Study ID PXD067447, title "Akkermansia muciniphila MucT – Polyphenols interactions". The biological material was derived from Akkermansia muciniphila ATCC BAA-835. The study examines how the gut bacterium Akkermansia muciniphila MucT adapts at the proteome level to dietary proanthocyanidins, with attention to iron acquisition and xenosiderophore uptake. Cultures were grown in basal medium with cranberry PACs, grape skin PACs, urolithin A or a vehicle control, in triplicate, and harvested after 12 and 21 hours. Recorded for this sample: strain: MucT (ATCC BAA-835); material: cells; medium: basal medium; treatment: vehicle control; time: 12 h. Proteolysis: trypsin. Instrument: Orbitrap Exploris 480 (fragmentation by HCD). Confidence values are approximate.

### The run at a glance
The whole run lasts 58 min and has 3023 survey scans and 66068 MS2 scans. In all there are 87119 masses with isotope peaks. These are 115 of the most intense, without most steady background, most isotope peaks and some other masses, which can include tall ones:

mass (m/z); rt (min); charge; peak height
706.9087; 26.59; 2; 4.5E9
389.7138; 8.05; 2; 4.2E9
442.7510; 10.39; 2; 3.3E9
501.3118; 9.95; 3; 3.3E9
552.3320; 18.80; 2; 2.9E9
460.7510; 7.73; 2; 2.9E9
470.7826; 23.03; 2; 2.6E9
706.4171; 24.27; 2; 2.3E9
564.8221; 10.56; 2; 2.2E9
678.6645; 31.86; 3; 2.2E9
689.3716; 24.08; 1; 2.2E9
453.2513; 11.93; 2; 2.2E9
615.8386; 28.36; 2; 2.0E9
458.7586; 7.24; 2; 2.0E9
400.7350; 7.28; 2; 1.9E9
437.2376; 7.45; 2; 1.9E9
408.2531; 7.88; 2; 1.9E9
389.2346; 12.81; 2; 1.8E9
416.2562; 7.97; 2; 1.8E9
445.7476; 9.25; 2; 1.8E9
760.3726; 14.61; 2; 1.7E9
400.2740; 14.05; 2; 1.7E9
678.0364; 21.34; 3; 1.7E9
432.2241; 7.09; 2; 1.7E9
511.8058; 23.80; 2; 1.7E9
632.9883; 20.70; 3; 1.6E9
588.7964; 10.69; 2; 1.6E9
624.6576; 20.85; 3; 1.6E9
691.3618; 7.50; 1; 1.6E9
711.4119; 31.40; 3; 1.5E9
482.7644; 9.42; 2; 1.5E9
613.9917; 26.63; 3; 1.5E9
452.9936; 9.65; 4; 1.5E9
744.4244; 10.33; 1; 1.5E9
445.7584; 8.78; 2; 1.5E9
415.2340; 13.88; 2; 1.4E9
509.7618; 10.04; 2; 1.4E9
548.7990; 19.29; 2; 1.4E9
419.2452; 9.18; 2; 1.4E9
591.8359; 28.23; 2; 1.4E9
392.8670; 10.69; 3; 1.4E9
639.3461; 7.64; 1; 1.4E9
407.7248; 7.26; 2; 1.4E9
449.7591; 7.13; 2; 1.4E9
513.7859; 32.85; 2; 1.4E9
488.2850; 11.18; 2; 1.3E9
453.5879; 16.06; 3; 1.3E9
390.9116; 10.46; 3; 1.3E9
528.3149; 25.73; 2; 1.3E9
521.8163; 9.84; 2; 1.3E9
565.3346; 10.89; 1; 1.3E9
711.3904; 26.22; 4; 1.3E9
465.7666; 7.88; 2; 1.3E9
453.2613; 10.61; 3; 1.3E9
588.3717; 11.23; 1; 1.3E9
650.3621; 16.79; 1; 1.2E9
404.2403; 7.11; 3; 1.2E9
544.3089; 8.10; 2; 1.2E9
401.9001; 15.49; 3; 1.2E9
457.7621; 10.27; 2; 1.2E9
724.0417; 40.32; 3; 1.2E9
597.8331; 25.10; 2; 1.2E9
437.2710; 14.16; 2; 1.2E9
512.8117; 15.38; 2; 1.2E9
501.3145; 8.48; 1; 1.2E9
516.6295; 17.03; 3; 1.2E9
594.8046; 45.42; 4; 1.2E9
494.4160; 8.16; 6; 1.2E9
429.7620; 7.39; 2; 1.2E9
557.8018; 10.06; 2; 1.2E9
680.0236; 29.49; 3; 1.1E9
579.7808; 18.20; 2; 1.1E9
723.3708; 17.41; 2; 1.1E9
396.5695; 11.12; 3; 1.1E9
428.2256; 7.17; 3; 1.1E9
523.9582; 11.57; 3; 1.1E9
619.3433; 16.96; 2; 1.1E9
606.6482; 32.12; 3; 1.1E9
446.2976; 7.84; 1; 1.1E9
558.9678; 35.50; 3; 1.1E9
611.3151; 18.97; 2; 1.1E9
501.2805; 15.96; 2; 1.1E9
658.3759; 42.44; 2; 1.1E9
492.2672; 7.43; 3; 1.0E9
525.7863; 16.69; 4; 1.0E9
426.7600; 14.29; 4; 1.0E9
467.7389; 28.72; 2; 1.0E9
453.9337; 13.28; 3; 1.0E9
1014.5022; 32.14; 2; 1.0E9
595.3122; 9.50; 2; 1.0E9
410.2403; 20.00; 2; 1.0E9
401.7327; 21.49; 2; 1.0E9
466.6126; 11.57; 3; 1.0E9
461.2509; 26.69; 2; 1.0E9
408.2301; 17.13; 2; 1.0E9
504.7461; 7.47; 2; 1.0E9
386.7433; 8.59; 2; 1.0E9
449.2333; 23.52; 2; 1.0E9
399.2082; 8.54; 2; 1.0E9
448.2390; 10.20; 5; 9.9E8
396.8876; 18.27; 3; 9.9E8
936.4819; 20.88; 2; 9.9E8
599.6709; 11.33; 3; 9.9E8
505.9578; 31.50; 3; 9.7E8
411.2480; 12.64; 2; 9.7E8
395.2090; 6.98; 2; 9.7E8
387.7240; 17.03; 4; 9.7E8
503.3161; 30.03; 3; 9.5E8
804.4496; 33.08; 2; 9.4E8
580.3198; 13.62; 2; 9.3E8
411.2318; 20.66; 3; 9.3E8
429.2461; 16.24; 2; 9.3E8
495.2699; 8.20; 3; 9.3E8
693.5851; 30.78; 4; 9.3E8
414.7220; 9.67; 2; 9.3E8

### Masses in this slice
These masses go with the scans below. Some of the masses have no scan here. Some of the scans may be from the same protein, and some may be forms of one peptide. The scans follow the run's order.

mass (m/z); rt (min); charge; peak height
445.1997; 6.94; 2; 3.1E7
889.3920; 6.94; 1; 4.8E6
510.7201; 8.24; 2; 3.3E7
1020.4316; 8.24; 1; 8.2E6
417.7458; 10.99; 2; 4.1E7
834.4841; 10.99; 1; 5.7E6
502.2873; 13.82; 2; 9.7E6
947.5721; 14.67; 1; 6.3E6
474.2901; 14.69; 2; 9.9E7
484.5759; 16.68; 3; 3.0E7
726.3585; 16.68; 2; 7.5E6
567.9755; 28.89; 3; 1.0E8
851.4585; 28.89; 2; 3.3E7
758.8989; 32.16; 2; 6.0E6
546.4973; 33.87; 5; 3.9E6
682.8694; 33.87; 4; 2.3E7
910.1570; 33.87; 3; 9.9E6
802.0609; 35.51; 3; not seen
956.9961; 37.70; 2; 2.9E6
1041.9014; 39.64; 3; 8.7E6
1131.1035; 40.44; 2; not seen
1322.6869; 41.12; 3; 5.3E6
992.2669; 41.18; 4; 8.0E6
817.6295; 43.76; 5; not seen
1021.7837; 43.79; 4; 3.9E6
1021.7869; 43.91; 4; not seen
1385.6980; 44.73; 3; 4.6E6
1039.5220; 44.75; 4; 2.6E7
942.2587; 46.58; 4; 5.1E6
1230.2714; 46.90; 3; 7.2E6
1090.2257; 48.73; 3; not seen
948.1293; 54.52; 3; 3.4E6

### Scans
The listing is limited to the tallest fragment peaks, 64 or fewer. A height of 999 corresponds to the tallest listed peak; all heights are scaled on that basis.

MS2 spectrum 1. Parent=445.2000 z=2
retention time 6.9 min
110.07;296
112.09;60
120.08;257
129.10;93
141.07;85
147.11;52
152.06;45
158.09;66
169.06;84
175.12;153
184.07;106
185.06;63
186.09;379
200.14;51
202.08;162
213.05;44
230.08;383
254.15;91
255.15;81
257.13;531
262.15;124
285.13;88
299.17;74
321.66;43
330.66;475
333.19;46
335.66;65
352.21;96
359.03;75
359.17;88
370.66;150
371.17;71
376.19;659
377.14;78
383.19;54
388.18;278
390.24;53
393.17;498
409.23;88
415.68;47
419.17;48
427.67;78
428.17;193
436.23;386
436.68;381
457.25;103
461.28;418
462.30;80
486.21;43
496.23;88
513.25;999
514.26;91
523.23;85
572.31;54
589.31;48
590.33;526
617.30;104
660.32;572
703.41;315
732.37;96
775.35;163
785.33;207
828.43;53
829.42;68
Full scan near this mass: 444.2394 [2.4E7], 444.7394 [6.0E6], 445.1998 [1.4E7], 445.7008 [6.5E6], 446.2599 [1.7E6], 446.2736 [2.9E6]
Fragment assignments:
175.12 y1 +R
262.15 y2 +S
376.19 y3 +N
513.25 y4 +H
257.13 y4++
660.32 y5 +F
330.66 y5++
775.35 y6 +D
388.18 y6++
230.08 b2 +ND
377.14 b3 +F
158.09 y1-NH3
359.17 y3-NH3
496.23 y4-NH3
321.66 y5-H2O++
213.05 b2-NH3
202.08 a2
285.13 FH internal
486.21 FHNS internal
110.07 H immonium
112.09 R-NH3 immonium
120.08 F immonium
Call: NDFHNSR (confidence 99%)
Further peaks fit a co-eluting peptide: ANLEASRK (2+), giving y1 147.11, b2 186.09, b3 299.17, y3 390.24, y4 461.28, y5 590.33, y6 703.41

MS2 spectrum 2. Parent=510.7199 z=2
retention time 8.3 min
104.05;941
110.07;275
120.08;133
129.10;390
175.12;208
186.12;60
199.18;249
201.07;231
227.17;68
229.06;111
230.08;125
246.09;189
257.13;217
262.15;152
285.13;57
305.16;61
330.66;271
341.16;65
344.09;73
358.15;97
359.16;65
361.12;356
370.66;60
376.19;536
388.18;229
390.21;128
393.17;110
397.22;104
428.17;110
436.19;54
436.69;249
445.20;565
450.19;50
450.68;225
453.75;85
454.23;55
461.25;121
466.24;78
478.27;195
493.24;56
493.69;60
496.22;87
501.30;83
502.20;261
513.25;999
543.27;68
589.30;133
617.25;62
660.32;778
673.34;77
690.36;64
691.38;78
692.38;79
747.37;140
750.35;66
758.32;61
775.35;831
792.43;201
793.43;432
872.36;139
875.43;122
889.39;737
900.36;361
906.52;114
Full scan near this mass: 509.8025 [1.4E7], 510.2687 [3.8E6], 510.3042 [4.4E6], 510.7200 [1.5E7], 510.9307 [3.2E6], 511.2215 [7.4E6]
Against scan 1, the neutral mass is about 131.04 Da heavier. The peaks in common include that scan's y2, y3, y4, y4++, y5, y5++, y6 and y6++. Moved by the same mass: scan 1's b2 to 361.12 (b3 here).
Fragment assignments:
175.12 y1 +R
262.15 y2 +S
376.19 y3 +N
513.25 y4 +H
257.13 y4++
660.32 y5 +F
330.66 y5++
775.35 y6 +D
388.18 y6++
889.39 y7 +N
445.20 y7++
246.09 b2 +MN
361.12 b3 +D
359.16 y3-NH3
496.22 y4-NH3
758.32 y6-NH3
872.36 y7-NH3
436.19 y7-H2O++
436.69 y7-NH3++
229.06 b2-NH3
344.09 b3-NH3
502.20 p-NH3++
230.08 ND internal
285.13 FH internal
104.05 M immonium
110.07 H immonium
120.08 F immonium
Call: MNDFHNSR (confidence 99%)
Further peaks fit a co-eluting peptide: GKYGHIQGTGAAAGSR (3+), giving b2 186.12, y4 390.21, y5 461.25, b5 543.27, y7 589.30, y8 690.36, y9 747.37, y10 875.43

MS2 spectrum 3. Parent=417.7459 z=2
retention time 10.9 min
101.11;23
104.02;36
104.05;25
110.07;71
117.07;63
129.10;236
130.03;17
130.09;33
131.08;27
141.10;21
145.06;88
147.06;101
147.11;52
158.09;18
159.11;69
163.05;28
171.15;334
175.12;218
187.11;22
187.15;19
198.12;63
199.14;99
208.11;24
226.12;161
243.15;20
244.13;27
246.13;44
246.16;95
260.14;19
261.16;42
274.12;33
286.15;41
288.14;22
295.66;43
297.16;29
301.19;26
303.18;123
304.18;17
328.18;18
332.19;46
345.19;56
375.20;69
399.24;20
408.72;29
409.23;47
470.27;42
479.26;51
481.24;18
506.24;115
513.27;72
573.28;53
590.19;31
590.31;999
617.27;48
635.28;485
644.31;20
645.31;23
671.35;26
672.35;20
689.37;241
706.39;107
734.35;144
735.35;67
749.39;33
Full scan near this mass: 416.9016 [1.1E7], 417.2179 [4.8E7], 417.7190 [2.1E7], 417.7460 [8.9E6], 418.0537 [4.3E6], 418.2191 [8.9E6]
Fragment assignments:
147.11 y1 +K
261.16 y2 +N
332.19 y3 +A
479.26 y4 +F
706.39 y6 +NL
243.15 b2 +KN
129.10 y1-H2O
130.09 y1-NH3
244.13 y2-NH3
226.12 b2-NH3
671.35 b6-NH3
101.11 a1
409.23 p-NH3++
Call: KNLFANK (confidence 99%)

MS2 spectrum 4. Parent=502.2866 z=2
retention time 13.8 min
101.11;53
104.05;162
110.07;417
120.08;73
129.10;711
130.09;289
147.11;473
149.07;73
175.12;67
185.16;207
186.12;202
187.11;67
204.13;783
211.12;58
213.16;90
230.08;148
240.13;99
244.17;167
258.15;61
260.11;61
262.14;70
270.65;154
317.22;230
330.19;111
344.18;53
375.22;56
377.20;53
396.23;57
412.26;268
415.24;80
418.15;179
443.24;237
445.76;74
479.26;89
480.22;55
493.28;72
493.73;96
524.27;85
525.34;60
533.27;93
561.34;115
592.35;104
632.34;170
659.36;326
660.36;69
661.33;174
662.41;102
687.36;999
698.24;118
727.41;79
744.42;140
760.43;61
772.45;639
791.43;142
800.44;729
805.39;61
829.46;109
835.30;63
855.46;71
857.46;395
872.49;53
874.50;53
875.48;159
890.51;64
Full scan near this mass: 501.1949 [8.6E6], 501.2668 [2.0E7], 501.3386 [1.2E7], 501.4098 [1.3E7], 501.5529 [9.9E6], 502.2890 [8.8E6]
Fragment assignments:
147.11 y1 +K
204.13 y2 +G
317.22 y3 +L
561.34 y5 +PF
443.24 b4
270.65 b5++ +P
687.36 b6 +F
344.18 b6++
800.44 b7 +L
857.46 b8 +G
129.10 y1-H2O
130.09 y1-NH3
186.12 y2-H2O
187.11 y2-NH3
211.12 b2-NH3
415.24 a4
659.36 a6
772.45 a7
829.46 a8
493.28 p-H2O++
101.11 K immonium
120.08 F immonium
Call: ARNTPFLGK (confidence 99%)

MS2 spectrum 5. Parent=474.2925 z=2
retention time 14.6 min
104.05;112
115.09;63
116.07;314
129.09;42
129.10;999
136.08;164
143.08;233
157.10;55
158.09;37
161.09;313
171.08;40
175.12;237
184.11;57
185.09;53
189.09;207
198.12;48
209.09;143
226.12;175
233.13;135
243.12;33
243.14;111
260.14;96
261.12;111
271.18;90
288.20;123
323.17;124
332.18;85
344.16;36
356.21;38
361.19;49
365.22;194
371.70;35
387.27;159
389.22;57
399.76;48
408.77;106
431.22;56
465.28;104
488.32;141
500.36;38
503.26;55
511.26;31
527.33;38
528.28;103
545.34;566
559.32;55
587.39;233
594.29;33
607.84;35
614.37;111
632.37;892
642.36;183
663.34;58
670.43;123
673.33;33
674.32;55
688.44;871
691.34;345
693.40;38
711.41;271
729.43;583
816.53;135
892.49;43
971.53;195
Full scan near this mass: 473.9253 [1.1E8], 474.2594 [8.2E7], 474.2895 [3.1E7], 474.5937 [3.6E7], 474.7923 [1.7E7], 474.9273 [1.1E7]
Fragment assignments:
175.12 y1 +R
288.20 y2 +I
500.36 y4 +VL
587.39 y5 +S
688.44 y6 +T
816.53 y7 +K
408.77 y7++
260.14 b2 +MK
361.19 b3 +T
158.09 y1-NH3
271.18 y2-NH3
670.43 y6-H2O
399.76 y7-H2O++
243.12 b2-NH3
344.16 b3-NH3
465.28 p-H2O++
104.05 M immonium
Call: MKTSVLIR (confidence 98%)
Further peaks fit a co-eluting peptide: STNKPYPSGTVLR (3+), giving b2 189.09, y3 387.27, b4 431.22, y4 488.32, b5 528.28, y5 545.34, y6 632.37, b6 691.34, y7 729.43, y8 892.49

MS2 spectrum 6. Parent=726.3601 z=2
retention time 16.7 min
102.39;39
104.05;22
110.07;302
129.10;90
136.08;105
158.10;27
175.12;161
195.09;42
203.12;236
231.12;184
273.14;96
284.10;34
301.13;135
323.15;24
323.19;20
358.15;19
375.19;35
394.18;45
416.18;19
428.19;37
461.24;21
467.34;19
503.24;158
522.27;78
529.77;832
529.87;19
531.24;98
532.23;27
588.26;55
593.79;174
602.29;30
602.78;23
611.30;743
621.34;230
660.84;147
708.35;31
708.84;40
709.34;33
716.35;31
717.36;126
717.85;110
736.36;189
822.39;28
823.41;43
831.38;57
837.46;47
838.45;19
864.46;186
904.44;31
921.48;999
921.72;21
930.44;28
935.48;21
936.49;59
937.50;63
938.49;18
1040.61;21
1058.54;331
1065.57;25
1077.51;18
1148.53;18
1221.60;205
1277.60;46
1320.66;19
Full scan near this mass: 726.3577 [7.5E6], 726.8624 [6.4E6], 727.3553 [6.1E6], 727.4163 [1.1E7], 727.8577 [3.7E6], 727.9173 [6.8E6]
Fragment assignments:
175.12 y1 +R
522.27 y4 +FAE
621.34 y5 +V
736.36 y6 +D
864.46 y7 +K
921.48 y8 +G
461.24 y8++
1058.54 y9 +H
529.77 y9++
1221.60 y10 +Y
611.30 y10++
1320.66 y11 +V
660.84 y11++
231.12 b2 +MV
394.18 b3 +Y
531.24 b4 +H
588.26 b5 +G
831.38 b7 +KD
1077.51 b9 +VF
1277.60 b11 +AE
602.29 y10-H2O++
602.78 y10-NH3++
203.12 a2
503.24 a4
717.36 p-H2O++
717.85 p-NH3++
195.09 HG internal
273.14 YH-CO internal
301.13 YH internal
358.15 YHG internal
104.05 M immonium
110.07 H immonium
136.08 Y immonium
Call: MVYHGKDVFAER (confidence 99%)

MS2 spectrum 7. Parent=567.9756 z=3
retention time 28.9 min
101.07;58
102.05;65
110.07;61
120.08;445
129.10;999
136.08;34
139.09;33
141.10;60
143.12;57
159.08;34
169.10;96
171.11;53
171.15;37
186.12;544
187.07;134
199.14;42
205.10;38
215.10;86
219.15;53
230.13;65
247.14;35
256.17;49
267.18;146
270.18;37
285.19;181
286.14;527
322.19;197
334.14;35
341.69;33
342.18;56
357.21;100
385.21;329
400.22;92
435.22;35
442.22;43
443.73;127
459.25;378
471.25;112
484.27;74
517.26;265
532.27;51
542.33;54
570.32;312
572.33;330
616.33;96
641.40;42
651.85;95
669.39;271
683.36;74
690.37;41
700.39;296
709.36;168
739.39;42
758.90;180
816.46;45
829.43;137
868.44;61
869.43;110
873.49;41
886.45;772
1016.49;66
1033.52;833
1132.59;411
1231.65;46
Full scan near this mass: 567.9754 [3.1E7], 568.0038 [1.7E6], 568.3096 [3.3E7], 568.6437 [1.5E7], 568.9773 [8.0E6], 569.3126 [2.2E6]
Fragment assignments:
322.19 y2 +RF
459.25 y3 +H
230.13 y3++
572.33 y4 +L
700.39 y5 +Q
829.43 y6 +E
886.45 y7 +G
443.73 y7++
1033.52 y8 +F
517.26 y8++
1132.59 y9 +V
1231.65 y10 +V
616.33 y10++
651.85 y11++ +A
709.36 y12++ +D
758.90 y13++ +V
186.12 b2 +GK
285.19 b3 +V
400.22 b4 +D
471.25 b5 +A
570.32 b6 +V
669.39 b7 +V
816.46 b8 +F
873.49 b9 +G
442.22 y3-NH3
683.36 y5-NH3
342.18 y5-NH3++
868.44 y7-H2O
869.43 y7-NH3
1016.49 y8-NH3
169.10 b2-NH3
267.18 b3-H2O
542.33 a6
641.40 a7
143.12 AV-CO internal
159.08 DA-CO internal
171.11 AV internal
171.15 VV-CO internal
187.07 DA internal
199.14 VV internal
205.10 FG internal
215.10 VD internal
219.15 VF-CO internal
247.14 VF internal
270.18 AVV internal
286.14 VDA internal
334.14 FGE internal
385.21 VDAV internal
101.07 Q immonium
102.05 E immonium
110.07 H immonium
120.08 F immonium
Call: GKVDAVVFGEQLHRF (confidence 99%)

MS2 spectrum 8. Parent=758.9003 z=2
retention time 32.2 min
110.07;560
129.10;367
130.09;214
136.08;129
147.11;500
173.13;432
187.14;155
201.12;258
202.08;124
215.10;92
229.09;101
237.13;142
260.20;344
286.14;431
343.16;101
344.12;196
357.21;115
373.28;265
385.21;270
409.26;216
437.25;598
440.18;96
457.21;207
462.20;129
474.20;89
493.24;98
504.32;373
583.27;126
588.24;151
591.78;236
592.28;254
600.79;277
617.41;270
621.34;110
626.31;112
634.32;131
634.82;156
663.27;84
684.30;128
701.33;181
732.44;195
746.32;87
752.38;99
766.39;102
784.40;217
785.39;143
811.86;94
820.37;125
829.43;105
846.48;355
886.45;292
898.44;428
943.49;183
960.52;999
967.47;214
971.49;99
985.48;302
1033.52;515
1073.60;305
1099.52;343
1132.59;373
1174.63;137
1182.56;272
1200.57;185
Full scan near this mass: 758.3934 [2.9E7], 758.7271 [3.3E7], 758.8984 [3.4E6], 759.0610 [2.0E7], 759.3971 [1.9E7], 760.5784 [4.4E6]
Against scan 7, the neutral mass is about 185.12 Da lighter. Shared peaks include that scan's y6, y7, y8 and y9. Moved by the same mass: scan 7's b4 to 215.10 (b2 here), b5 to 286.14 (b3 here), b6 to 385.21 (b4 here).
Fragment assignments:
829.43 y6
886.45 y7 +G
1033.52 y8 +F
1132.59 y9 +V
215.10 b2 +VD
286.14 b3 +A
385.21 b4 +V
357.21 a4
110.07 H immonium
Call: VDAVVFGEQLHRF (confidence 99%)

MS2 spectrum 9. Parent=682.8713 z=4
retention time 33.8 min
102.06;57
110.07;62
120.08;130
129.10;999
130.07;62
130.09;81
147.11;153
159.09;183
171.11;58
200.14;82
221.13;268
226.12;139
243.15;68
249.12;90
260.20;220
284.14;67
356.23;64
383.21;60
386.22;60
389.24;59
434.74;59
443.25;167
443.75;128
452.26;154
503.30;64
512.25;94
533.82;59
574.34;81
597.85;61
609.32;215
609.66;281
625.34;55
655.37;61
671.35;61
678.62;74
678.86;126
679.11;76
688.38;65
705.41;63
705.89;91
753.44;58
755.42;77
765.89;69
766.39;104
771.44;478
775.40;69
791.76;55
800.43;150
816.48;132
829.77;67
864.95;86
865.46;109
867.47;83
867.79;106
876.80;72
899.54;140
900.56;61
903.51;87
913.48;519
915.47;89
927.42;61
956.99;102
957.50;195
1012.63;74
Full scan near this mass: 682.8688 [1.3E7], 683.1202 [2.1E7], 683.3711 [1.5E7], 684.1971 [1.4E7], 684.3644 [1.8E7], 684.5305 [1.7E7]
Fragment assignments:
147.11 y1 +K
260.20 y2 +L
389.24 y3 +E
771.44 y6 +PWV
386.22 y6++
899.54 y7 +K
1012.63 y8 +L
800.43 y13++
864.95 y14++ +E
913.48 y15++ +P
609.32 y15+++
956.99 y16++ +S
243.15 b2 +KN
356.23 b3 +L
503.30 b4 +F
574.34 b5 +A
688.38 b6 +N
816.48 b7 +K
903.51 b8 +S
452.26 b8++
765.89 b14++
915.47 b16++ +WL
129.10 y1-H2O
130.09 y1-NH3
753.44 y6-H2O
655.37 y10-NH3++
226.12 b2-NH3
671.35 b6-NH3
443.25 b8-H2O++
443.75 b8-NH3++
678.62 p-NH3++++
284.14 PW internal
383.21 PWV internal
512.25 PWVE internal
625.34 PWVEL internal
102.06 E immonium
120.08 F immonium
159.09 W immonium
609.66 y15+++ M+1
678.86 p-NH3++++ M+1
679.11 p-NH3++++ M+2
766.39 b14++ M+1
865.46 y14++ M+1
957.50 y16++ M+1
Call: KNLFANKSPEGSEQWLKPWVELK (confidence 99%)

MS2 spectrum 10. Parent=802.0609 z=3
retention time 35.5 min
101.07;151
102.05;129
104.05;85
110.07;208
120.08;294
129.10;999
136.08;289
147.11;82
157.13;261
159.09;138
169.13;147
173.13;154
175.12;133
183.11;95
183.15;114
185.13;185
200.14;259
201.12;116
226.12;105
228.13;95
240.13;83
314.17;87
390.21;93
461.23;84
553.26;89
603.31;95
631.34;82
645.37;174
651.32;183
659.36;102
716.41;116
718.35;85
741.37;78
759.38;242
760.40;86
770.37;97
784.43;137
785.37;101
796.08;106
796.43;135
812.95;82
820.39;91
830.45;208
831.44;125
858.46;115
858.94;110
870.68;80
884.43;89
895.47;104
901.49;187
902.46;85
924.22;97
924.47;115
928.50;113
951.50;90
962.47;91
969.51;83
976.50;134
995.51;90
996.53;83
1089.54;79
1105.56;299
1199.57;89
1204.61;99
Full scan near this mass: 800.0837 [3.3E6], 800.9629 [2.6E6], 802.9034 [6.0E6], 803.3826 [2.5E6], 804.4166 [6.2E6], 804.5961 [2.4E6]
Fragment assignments:
175.12 y1 +R
390.21 y4 +GSA
645.37 y7 +AAI
716.41 y8 +A
830.45 y9 +N
901.49 y10 +A
1105.56 y12 +GF
185.13 b2 +LA
770.37 b9
157.13 a2
102.05 E immonium
120.08 F immonium
159.09 W immonium
Call: LAGNGTNAAWN[Deamidated]EVGFANAAAIGSAR (confidence 50%); alternatively LAGN[Deamidated]GTNAAWNEVGFANAAAIGSAR (confidence 25%); alternatively LAGNGTN[Deamidated]AAWNEVGFANAAAIGSAR (confidence 5%)
The fragments leave the site open.

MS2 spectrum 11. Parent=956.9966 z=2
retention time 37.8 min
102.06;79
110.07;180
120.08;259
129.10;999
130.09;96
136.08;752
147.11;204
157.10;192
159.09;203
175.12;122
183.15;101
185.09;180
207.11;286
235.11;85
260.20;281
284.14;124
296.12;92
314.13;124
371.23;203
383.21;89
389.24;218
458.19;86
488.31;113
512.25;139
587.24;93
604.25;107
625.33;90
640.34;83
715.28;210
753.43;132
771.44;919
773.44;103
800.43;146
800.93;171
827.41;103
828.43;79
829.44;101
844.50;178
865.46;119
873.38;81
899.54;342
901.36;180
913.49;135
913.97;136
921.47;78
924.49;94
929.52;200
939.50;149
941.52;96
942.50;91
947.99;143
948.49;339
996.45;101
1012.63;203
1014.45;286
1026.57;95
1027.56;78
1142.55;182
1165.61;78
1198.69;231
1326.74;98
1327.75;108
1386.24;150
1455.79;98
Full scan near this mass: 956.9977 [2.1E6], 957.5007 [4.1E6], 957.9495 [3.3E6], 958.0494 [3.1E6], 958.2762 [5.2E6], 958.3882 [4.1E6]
Relative to scan 9, this peptide measures about 815.48 Da lighter. Shared peaks include scan 9's y1, y2, y3, y6, y7, y8, y13++ and y15++.
Fragment assignments:
147.11 y1 +K
260.20 y2 +L
389.24 y3 +E
488.31 y4 +V
771.44 y6 +PW
899.54 y7 +K
1012.63 y8 +L
1198.69 y9 +W
1326.74 y10 +Q
1455.79 y11 +E
800.43 y13++ +GS
913.49 y15++ +PE
185.09 b2 +SP
314.13 b3 +E
458.19 b5 +GS
587.24 b6 +E
715.28 b7 +Q
901.36 b8 +W
1014.45 b9 +L
1142.55 b10 +K
827.41 b14++
129.10 y1-H2O
130.09 y1-NH3
371.23 y3-H2O
753.43 y6-H2O
296.12 b3-H2O
996.45 b9-H2O
157.10 a2
947.99 p-H2O++
948.49 p-NH3++
284.14 PW internal
383.21 PWV internal
512.25 PWVE internal
625.33 PWVEL internal
102.06 E immonium
159.09 W immonium
800.93 y13++ M+1
1327.75 y10 M+1
Call: SPEGSEQWLKPWVELK (confidence 99%)

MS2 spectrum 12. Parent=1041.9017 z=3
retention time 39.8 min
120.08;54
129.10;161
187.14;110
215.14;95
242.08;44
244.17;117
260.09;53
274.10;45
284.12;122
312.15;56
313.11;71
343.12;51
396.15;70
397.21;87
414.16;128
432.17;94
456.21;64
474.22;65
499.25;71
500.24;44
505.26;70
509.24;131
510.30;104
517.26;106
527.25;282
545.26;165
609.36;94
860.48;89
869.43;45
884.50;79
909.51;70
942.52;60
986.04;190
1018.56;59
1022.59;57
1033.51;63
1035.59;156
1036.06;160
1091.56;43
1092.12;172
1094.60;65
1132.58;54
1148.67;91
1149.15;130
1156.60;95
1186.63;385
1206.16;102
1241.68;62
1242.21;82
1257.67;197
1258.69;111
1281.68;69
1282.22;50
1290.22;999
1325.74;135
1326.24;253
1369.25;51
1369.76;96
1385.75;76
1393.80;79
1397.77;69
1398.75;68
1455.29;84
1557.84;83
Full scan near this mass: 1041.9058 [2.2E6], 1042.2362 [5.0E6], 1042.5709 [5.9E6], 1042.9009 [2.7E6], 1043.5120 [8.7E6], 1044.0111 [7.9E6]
Fragment assignments:
505.26 y5
860.48 y8 +LLE
1018.56 y10 +GT
1186.63 y12 +PA
1257.67 y13 +A
1385.75 y14 +K
1557.84 y16 +TA
942.52 y20++
986.04 y21++ +S
1035.59 y22++ +V
1092.12 y23++ +L
1148.67 y24++ +L
1206.16 y25++ +D
1241.68 y26++ +A
1290.22 y27++ +P
1325.74 y28++ +A
1369.25 y29++ +S
1397.77 y30++ +G
1455.29 y31++ +D
215.14 b2 +LT
474.22 b5 +DGS
545.26 b6 +A
129.10 y1-H2O
312.15 b3-H2O
456.21 b5-H2O
527.25 b6-H2O
187.14 a2
517.26 a6
242.08 DGS-H2O internal
260.09 DGS internal
274.10 TDG internal
284.12 PAD internal
397.21 PADL internal
609.36 PADLLV internal
1326.24 y28++ M+1
1369.76 y29++ M+1
Call: LTDGSAPADLLVSGGVITAKAPAGTLLESAAEK (confidence 99%)

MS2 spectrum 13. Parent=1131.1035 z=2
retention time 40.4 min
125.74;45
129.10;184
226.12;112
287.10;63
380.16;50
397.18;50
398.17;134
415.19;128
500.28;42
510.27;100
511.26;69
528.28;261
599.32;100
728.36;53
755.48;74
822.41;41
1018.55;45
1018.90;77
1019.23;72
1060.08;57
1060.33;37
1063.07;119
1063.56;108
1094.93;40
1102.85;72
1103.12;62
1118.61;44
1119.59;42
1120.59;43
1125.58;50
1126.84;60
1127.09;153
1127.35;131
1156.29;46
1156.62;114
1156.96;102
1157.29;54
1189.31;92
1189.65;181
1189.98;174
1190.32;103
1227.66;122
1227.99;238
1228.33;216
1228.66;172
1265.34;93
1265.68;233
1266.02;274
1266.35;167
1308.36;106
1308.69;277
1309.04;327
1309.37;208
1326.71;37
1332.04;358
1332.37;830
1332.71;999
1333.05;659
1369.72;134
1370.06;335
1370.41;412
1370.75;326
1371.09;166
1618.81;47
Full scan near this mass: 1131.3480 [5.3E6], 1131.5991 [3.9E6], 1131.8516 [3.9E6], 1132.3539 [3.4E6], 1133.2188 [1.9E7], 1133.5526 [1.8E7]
Fragment assignments: -
Call: no confident match

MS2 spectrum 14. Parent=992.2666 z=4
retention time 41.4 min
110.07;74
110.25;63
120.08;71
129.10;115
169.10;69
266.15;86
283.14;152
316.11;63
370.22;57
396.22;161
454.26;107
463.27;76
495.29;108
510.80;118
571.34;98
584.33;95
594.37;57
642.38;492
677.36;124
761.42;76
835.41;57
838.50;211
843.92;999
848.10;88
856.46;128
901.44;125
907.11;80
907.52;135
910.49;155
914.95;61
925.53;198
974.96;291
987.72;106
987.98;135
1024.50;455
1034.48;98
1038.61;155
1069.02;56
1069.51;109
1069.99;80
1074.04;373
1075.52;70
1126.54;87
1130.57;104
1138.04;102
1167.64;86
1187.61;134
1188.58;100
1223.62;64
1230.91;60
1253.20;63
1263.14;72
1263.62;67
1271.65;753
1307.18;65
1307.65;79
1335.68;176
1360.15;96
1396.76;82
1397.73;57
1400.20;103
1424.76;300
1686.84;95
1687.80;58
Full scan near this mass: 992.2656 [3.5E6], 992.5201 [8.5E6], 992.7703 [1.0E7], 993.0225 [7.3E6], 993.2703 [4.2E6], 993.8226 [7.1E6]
Fragment assignments:
761.42 y6
1686.84 y15
843.92 y15++
901.44 y16++ +D
974.96 y17++ +F
1024.50 y18++ +V
1074.04 y19++ +V
1130.57 y20++ +L
1187.61 y21++ +N
1271.65 y23++ +PA
848.10 y23+++
1307.18 y24++ +A
1335.68 y25++ +G
1400.20 y26++ +E
571.34 b5
642.38 b6 +A
370.22 b7++ +P
838.50 b8 +V
925.53 b9 +S
463.27 b9++
1038.61 b10 +L
1167.64 b11 +E
584.33 b11++
677.36 b13++ +EG
1424.76 b14 +A
910.49 b18++
835.41 y15-NH3++
1263.14 y23-NH3++
907.52 b9-H2O
454.26 b9-H2O++
510.80 b10-H2O++
1396.76 a14
169.10 AP internal
283.14 PAN internal
316.11 EEG internal
396.22 PANL internal
495.29 PANLV internal
594.37 PANLVV internal
120.08 F immonium
Call: RLMGLAPVSLEEGAPANLVVFDPEGETPVTDETLRSR (confidence 99%)

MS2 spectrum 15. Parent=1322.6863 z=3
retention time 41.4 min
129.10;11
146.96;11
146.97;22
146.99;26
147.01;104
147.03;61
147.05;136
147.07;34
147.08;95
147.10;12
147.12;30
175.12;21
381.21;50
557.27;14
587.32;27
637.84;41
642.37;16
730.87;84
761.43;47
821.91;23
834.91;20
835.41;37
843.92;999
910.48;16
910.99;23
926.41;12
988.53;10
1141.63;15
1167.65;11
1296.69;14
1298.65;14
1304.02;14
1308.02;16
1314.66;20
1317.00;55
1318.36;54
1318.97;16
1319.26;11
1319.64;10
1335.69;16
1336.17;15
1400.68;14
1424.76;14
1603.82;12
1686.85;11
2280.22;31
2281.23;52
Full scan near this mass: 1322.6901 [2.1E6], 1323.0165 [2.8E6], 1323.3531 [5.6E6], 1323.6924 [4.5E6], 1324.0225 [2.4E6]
Same neutral mass as scan 14, in a different charge state and at about the same time. The peaks in common include that scan's b6, b11, b14, b18++, y6, y15, y15++ and y25++.
Fragment assignments:
175.12 y1 +R
761.43 y6
381.21 y6++
587.32 y10++
637.84 y11++ +T
730.87 y13++ +GE
1686.85 y15 +PE
843.92 y15++
1335.69 y25++
642.37 b6
1167.65 b11
1296.69 b12 +E
1424.76 b14 +GA
910.48 b18++
2280.22 b22
834.91 y15-H2O++
835.41 y15-NH3++
1298.65 y24-NH3++
1317.00 p-NH3+++
910.99 b18++ M+1
2281.23 b22 M+1
Call: RLMGLAPVSLEEGAPANLVVFDPEGETPVTDETLRSR (confidence 90%)

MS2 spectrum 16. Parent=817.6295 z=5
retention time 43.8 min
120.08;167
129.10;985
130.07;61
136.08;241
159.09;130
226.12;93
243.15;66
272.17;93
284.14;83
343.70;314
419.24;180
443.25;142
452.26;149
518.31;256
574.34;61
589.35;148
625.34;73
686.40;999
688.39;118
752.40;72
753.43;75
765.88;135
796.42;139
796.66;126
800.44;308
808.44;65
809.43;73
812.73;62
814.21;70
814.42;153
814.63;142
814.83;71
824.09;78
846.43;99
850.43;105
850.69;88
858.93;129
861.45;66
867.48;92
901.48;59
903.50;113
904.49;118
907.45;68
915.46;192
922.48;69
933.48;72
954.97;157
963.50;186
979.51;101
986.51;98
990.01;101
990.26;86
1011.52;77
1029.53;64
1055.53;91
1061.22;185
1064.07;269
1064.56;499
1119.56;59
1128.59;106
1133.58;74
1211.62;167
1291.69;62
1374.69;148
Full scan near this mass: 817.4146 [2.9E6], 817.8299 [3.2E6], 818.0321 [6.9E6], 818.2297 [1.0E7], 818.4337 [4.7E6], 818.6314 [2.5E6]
Against scan 9, the neutral mass is about 1355.66 Da heavier. Shared peaks include that scan's b2, b5, b8, b8++, b14++ and b16++. Moved by the same mass, divided by the ion's charge: scan 9's y6++ to 1064.07 (y17++ here), y15+++ to 1061.22 (y26+++ here).
Fragment assignments:
272.17 y2 +PR
419.24 y3 +F
518.31 y4 +V
589.35 y5 +A
686.40 y6 +P
343.70 y6++
800.44 y7 +N
963.50 y8 +Y
1064.56 y9 +T
1211.62 y10 +F
1374.69 y11 +Y
808.44 y13++ +LK
922.48 y15++ +VE
1064.07 y17++ +PW
752.40 y18+++ +K
1061.22 y26+++
243.15 b2 +KN
574.34 b5 +LFA
903.50 b8 +NKS
452.26 b8++
765.88 b14++
858.93 b15++ +W
915.46 b16++ +L
979.51 b17++ +K
1291.69 b22++
861.45 b22+++
1133.58 b28+++
1055.53 y17-NH3++
226.12 b2-NH3
443.25 b8-H2O++
284.14 PW internal
625.34 PWVEL internal
753.43 PWVELK internal
120.08 F immonium
136.08 Y immonium
159.09 W immonium
Call: KNLFANKSPEGSEQWLKPWVELKYFTYNPAVFPR (confidence 99%)

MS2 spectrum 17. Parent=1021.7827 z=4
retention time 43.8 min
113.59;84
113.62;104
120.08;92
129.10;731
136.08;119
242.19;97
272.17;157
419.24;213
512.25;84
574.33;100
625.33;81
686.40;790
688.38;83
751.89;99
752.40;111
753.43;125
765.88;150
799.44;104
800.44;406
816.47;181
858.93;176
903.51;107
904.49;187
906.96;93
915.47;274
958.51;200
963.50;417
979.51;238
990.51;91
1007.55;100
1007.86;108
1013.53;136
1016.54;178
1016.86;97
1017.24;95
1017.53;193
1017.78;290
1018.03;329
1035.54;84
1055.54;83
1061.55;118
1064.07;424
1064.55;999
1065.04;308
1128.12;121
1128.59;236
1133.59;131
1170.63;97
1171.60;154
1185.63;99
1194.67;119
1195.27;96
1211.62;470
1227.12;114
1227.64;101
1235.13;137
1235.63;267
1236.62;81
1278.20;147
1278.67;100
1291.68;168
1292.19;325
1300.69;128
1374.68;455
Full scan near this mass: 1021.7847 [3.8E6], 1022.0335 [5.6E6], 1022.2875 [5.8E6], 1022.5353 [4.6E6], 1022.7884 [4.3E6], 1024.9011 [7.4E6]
Same neutral mass as scan 16, at another charge and at about the same time. Recurring here: that scan's y6, y7, y8, y9, y10, y11, y17++ and y18+++.
Fragment assignments:
272.17 y2 +PR
419.24 y3 +F
686.40 y6 +PAV
800.44 y7 +N
963.50 y8 +Y
1064.55 y9 +T
1211.62 y10 +F
1374.68 y11 +Y
751.89 y12++ +K
1064.07 y17++
1128.12 y18++ +K
752.40 y18+++
574.33 b5
688.38 b6 +N
816.47 b7 +K
903.51 b8 +S
765.88 b14++
858.93 b15++ +W
915.47 b16++ +L
979.51 b17++ +K
1170.63 b20++ +PWV
1235.13 b21++ +E
1291.68 b22++ +L
958.51 b24+++ +KY
1133.59 b28+++
1055.54 y17-NH3++
799.44 b7-NH3
906.96 b16-NH3++
1017.53 p-NH3++++
242.19 LK internal
512.25 PWVE internal
625.33 PWVEL internal
753.43 PWVELK internal
120.08 F immonium
136.08 Y immonium
1017.78 p-NH3++++ M+1
1018.03 p-NH3++++ M+2
1235.63 b21++ M+1
1292.19 b22++ M+1
Call: KNLFANKSPEGSEQWLKPWVELKYFTYNPAVFPR (confidence 99%)

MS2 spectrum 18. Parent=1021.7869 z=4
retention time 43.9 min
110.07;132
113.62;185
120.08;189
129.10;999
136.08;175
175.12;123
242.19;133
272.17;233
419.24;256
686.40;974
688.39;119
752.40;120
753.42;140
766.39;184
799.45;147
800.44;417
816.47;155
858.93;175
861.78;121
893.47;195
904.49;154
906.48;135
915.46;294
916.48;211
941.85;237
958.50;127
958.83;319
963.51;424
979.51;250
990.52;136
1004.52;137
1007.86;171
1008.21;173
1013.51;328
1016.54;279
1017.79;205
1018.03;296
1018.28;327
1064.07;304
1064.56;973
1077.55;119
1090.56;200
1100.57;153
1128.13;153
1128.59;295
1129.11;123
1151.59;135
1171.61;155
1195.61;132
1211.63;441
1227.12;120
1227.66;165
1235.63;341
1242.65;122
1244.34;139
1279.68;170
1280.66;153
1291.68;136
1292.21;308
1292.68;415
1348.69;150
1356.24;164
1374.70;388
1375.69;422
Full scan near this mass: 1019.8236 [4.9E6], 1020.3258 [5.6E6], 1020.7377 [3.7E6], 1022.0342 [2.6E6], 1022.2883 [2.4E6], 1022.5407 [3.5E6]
The same neutral mass as scan 16, in a different charge state and at about the same time. Recurring here: that scan's y6, y7, y8, y9, y10, y11, y17++ and y18+++.
Fragment assignments:
175.12 y1 +R
272.17 y2 +P
419.24 y3 +F
686.40 y6 +PAV
800.44 y7 +N
963.51 y8 +Y
1064.56 y9 +T
1211.63 y10 +F
1374.70 y11 +Y
1064.07 y17++
752.40 y18+++ +K
688.39 b6
816.47 b7 +K
858.93 b15++
915.46 b16++ +L
979.51 b17++ +K
1291.68 b22++
958.50 b24+++ +KY
799.45 b7-NH3
242.19 LK internal
120.08 F immonium
136.08 Y immonium
958.83 b24+++ M+1
1375.69 y11 M+1
Call: KNLFANKSPEGSEQWLKPWVELKYFTYNPAVFPR (confidence 90%)

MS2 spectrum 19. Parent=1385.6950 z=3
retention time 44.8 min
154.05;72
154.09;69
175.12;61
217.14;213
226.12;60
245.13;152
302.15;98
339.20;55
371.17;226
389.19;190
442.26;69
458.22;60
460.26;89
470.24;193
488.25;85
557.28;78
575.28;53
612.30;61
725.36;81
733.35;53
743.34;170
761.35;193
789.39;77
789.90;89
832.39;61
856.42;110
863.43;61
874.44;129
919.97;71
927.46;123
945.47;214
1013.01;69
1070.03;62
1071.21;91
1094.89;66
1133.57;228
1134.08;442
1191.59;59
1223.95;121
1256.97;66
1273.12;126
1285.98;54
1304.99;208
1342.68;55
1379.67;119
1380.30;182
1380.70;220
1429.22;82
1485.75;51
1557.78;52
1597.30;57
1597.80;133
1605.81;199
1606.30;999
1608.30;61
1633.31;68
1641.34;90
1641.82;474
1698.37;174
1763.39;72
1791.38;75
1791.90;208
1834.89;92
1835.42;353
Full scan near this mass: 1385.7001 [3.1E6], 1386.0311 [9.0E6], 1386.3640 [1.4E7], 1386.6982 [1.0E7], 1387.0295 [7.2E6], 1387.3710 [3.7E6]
Fragment assignments:
175.12 y1 +R
725.36 y12++
789.39 y14++ +GA
1133.57 y20++
1641.34 y30++
245.13 b2 +ML
302.15 b3 +G
389.19 b4 +S
488.25 b5 +V
575.28 b6 +S
761.35 b8 +GE
874.44 b9 +I
945.47 b10 +A
371.17 b4-H2O
470.24 b5-H2O
557.28 b6-H2O
743.34 b8-H2O
856.42 b9-H2O
927.46 b10-H2O
217.14 a2
733.35 a8
226.12 APG internal
339.20 IAPG internal
789.90 y14++ M+1
1134.08 y20++ M+1
Call: MLGSVSGEIAPGSLVNVYDKNGELFGAGFWNESSRTPLR (confidence 90%)

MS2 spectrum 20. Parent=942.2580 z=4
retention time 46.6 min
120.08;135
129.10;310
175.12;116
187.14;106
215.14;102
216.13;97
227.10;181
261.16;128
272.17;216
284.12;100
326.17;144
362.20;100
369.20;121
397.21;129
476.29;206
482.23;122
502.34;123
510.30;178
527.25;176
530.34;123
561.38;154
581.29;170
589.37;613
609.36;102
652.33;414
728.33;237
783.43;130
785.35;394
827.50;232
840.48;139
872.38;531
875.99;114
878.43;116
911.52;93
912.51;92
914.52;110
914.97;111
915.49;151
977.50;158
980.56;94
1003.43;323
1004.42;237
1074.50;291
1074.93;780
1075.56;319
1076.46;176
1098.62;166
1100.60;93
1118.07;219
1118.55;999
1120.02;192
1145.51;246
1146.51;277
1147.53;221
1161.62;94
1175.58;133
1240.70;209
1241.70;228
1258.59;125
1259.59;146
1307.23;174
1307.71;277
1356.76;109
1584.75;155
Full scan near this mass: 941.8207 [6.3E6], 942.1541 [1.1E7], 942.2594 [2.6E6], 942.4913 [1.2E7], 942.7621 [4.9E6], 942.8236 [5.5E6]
Fragment assignments:
362.20 y4
914.97 y19++
1100.60 y23++
1307.23 y28++
1356.76 y29++ +V
215.14 b2 +LT
129.10 y1-H2O
1259.59 y13-NH3
527.25 b6-H2O
187.14 a2
Call: LTDGSAPADLLVSGGVITAKAPAGTLLESAAEKALDASGK (confidence 60%)

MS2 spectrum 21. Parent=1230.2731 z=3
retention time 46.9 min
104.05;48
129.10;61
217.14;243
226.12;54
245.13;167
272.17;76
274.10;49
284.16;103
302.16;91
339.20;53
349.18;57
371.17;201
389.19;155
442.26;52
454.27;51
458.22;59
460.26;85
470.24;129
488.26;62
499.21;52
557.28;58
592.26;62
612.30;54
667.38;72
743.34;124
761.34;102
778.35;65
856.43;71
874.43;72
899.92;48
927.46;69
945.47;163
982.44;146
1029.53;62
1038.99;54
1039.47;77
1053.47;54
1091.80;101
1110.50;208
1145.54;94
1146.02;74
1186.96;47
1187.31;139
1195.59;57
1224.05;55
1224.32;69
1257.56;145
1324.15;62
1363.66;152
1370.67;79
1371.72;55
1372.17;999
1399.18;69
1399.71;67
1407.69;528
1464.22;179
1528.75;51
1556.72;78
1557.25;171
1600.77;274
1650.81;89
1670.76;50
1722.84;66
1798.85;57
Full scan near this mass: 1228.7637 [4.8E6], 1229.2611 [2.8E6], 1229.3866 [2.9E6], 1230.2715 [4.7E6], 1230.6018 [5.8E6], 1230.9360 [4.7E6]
Fragment assignments:
349.18 y3 +SSR
592.26 y5 +NE
778.35 y6 +W
982.44 y8 +GF
1053.47 y9 +A
1110.50 y10 +G
1257.56 y11 +F
1370.67 y12 +L
1556.72 y14 +GE
1670.76 y15 +N
1798.85 y16 +K
899.92 y16++
1038.99 y18++ +YD
1145.54 y20++ +NV
1372.17 y25++
1407.69 y26++ +A
1464.22 y27++ +I
1528.75 y28++ +E
1557.25 y29++ +G
1600.77 y30++ +S
245.13 b2 +ML
302.16 b3 +G
389.19 b4 +S
488.26 b5 +V
761.34 b8 +SGE
874.43 b9 +I
945.47 b10 +A
1363.66 y25-NH3++
1399.18 y26-NH3++
371.17 b4-H2O
470.24 b5-H2O
557.28 b6-H2O
743.34 b8-H2O
856.43 b9-H2O
927.46 b10-H2O
217.14 a2
226.12 APG internal
274.10 SGE internal
339.20 IAPG internal
104.05 M immonium
Call: MLGSVSGEIAPGSLVNVYDKNGELFGAGFWNESSR as its M+1 isotope (confidence 99%)

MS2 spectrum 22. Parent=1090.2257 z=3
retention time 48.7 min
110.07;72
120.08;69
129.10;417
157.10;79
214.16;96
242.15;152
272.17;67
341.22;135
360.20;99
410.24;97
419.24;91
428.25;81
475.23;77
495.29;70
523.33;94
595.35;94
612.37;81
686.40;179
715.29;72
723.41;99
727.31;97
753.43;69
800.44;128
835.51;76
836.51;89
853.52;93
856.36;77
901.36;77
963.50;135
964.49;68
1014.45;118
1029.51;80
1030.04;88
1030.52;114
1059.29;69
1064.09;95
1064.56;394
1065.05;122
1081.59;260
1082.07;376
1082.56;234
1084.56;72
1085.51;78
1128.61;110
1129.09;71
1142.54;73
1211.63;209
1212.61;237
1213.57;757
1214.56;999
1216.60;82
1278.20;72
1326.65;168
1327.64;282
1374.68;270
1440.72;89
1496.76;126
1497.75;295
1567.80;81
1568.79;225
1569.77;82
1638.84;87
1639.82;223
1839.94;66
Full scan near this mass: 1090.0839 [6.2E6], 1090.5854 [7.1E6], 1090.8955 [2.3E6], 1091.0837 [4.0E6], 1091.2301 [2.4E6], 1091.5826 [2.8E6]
Compared with scan 17, this peptide measures about 815.45 Da lighter. The peaks in common include scan 17's y2, y3, y6, y7, y8, y9, y10 and y11.
Fragment assignments:
272.17 y2 +PR
419.24 y3 +F
686.40 y6 +PAV
800.44 y7 +N
963.50 y8 +Y
1064.56 y9 +T
1211.63 y10 +F
1374.68 y11 +Y
715.29 b7
901.36 b8 +W
1014.45 b9 +L
1142.54 b10 +K
1029.51 b17++
157.10 a2
1084.56 p-NH3+++
753.43 PWVELK internal
120.08 F immonium
Call: SPEGSEQWLKPWVELKYFTYNPAVFPR (confidence 90%)
Further peaks fit a co-eluting peptide: QLVSIAAGLIPFLEHDDANR (2+), giving b2 242.15, b3 341.22, y3 360.20, b4 428.25, y4 475.23, b6 612.37, y6 727.31, y7 856.36, y11 1326.65

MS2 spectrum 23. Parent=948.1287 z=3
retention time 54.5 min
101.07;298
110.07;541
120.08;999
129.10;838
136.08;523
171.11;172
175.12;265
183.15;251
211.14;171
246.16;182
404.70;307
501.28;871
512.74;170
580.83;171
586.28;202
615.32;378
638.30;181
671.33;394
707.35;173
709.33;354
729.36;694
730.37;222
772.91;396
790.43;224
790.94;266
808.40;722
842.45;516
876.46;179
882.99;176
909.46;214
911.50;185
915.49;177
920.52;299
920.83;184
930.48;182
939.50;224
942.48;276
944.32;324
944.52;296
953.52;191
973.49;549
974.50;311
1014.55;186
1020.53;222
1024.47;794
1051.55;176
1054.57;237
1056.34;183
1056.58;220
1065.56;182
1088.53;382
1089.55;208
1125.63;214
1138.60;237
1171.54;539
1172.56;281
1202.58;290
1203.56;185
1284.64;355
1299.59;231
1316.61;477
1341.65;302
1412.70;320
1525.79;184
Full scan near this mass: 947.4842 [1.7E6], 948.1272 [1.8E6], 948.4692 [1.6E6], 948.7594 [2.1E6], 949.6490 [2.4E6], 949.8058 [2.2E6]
Fragment assignments:
175.12 y1 +R
246.16 y2 +A
501.28 y5 +PSA
615.32 y6 +N
729.36 y7 +N
842.45 y8 +L
973.49 y9 +M
1088.53 y10 +D
1202.58 y11 +N
1316.61 y12 +N
909.46 y17++
638.30 b6
709.33 b7 +A
808.40 b8 +V
404.70 b8++
1024.47 b10 +TD
512.74 b10++
1171.54 b11 +F
586.28 b11++
1284.64 b12 +L
1341.65 b13 +G
671.33 b13++
1412.70 b14 +A
1525.79 b15 +L
1299.59 y12-NH3
171.11 AV internal
101.07 Q immonium
110.07 H immonium
120.08 F immonium
Call: HGSIDQAVTDFLGALNNDMLNNPSAAR as its M+1 isotope (confidence 99%)

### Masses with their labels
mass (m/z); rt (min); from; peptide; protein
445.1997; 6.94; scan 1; NDFHNSR; PUA domain containing protein (B2UN25)
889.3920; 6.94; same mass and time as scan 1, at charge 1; NDFHNSR; PUA domain containing protein (B2UN25)
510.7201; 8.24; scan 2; MNDFHNSR; PUA domain containing protein (B2UN25)
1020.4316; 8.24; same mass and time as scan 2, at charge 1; MNDFHNSR; PUA domain containing protein (B2UN25)
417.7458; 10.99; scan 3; KNLFANK; PUA domain containing protein (B2UN25)
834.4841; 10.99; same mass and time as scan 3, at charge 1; KNLFANK; PUA domain containing protein (B2UN25)
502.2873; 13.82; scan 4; ARNTPFLGK; Dihydroorotase, multifunctional complex type (B2ULR2)
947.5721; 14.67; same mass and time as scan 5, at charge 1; MKTSVLIR; Dihydroorotase, multifunctional complex type (B2ULR2)
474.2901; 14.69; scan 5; MKTSVLIR; Dihydroorotase, multifunctional complex type (B2ULR2)
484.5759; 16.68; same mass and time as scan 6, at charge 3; MVYHGKDVFAER; PUA domain containing protein (B2UN25)
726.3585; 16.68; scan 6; MVYHGKDVFAER; PUA domain containing protein (B2UN25)
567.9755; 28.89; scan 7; GKVDAVVFGEQLHRF; Dihydroorotase, multifunctional complex type (B2ULR2)
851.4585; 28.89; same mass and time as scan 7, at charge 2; GKVDAVVFGEQLHRF; Dihydroorotase, multifunctional complex type (B2ULR2)
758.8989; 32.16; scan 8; VDAVVFGEQLHRF; Dihydroorotase, multifunctional complex type (B2ULR2)
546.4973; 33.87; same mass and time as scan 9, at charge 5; KNLFANKSPEGSEQWLKPWVELK; PUA domain containing protein (B2UN25)
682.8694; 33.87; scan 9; KNLFANKSPEGSEQWLKPWVELK; PUA domain containing protein (B2UN25)
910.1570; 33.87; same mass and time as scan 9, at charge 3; KNLFANKSPEGSEQWLKPWVELK; PUA domain containing protein (B2UN25)
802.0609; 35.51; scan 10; LAGNGTNAAWN[Deamidated]EVGFANAAAIGSAR (site uncertain); Outer membrane autotransporter barrel domain protein (B2UPE4)
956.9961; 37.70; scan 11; SPEGSEQWLKPWVELK; PUA domain containing protein (B2UN25)
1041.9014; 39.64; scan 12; LTDGSAPADLLVSGGVITAKAPAGTLLESAAEK; Dihydroorotase, multifunctional complex type (B2ULR2)
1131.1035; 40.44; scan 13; unassigned; -
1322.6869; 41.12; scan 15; RLMGLAPVSLEEGAPANLVVFDPEGETPVTDETLRSR; Dihydroorotase, multifunctional complex type (B2ULR2)
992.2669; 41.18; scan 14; RLMGLAPVSLEEGAPANLVVFDPEGETPVTDETLRSR; Dihydroorotase, multifunctional complex type (B2ULR2)
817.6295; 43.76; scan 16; KNLFANKSPEGSEQWLKPWVELKYFTYNPAVFPR; PUA domain containing protein (B2UN25)
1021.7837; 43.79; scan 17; KNLFANKSPEGSEQWLKPWVELKYFTYNPAVFPR; PUA domain containing protein (B2UN25)
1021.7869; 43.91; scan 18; KNLFANKSPEGSEQWLKPWVELKYFTYNPAVFPR; PUA domain containing protein (B2UN25)
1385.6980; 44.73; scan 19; MLGSVSGEIAPGSLVNVYDKNGELFGAGFWNESSRTPLR; PUA domain containing protein (B2UN25)
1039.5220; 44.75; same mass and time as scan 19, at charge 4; MLGSVSGEIAPGSLVNVYDKNGELFGAGFWNESSRTPLR; PUA domain containing protein (B2UN25)
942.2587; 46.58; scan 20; LTDGSAPADLLVSGGVITAKAPAGTLLESAAEKALDASGK (uncertain); Dihydroorotase, multifunctional complex type (B2ULR2), if the peptide is right
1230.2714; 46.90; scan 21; MLGSVSGEIAPGSLVNVYDKNGELFGAGFWNESSR as its M+1 isotope; PUA domain containing protein (B2UN25)
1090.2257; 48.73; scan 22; SPEGSEQWLKPWVELKYFTYNPAVFPR; PUA domain containing protein (B2UN25)
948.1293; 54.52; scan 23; HGSIDQAVTDFLGALNNDMLNNPSAAR as its M+1 isotope; Outer membrane autotransporter barrel domain protein (B2UPE4)

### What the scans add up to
- Scans 1, 2, 3, 6, 9, 11, 16, 17, 18, 19, 21 and 22: 10 peptides of PUA domain containing protein (Amuc_1818, B2UN25). These scans cover residues 1-8 and 32-116 of its 433 residues.
- Scans 4, 5, 7, 8, 12, 14 and 15: 6 peptides of Dihydroorotase, multifunctional complex type (Amuc_0111, B2ULR2). These scans cover residues 1-8, 12-44, 361-406 and 410-424 of its 424 residues. Scan 20 may belong here too.
- Scans 10 and 23: 2 peptides of Outer membrane autotransporter barrel domain protein (Amuc_0584, B2UPE4). These scans cover residues 1039-1063 and 1946-1972 of its 2302 residues.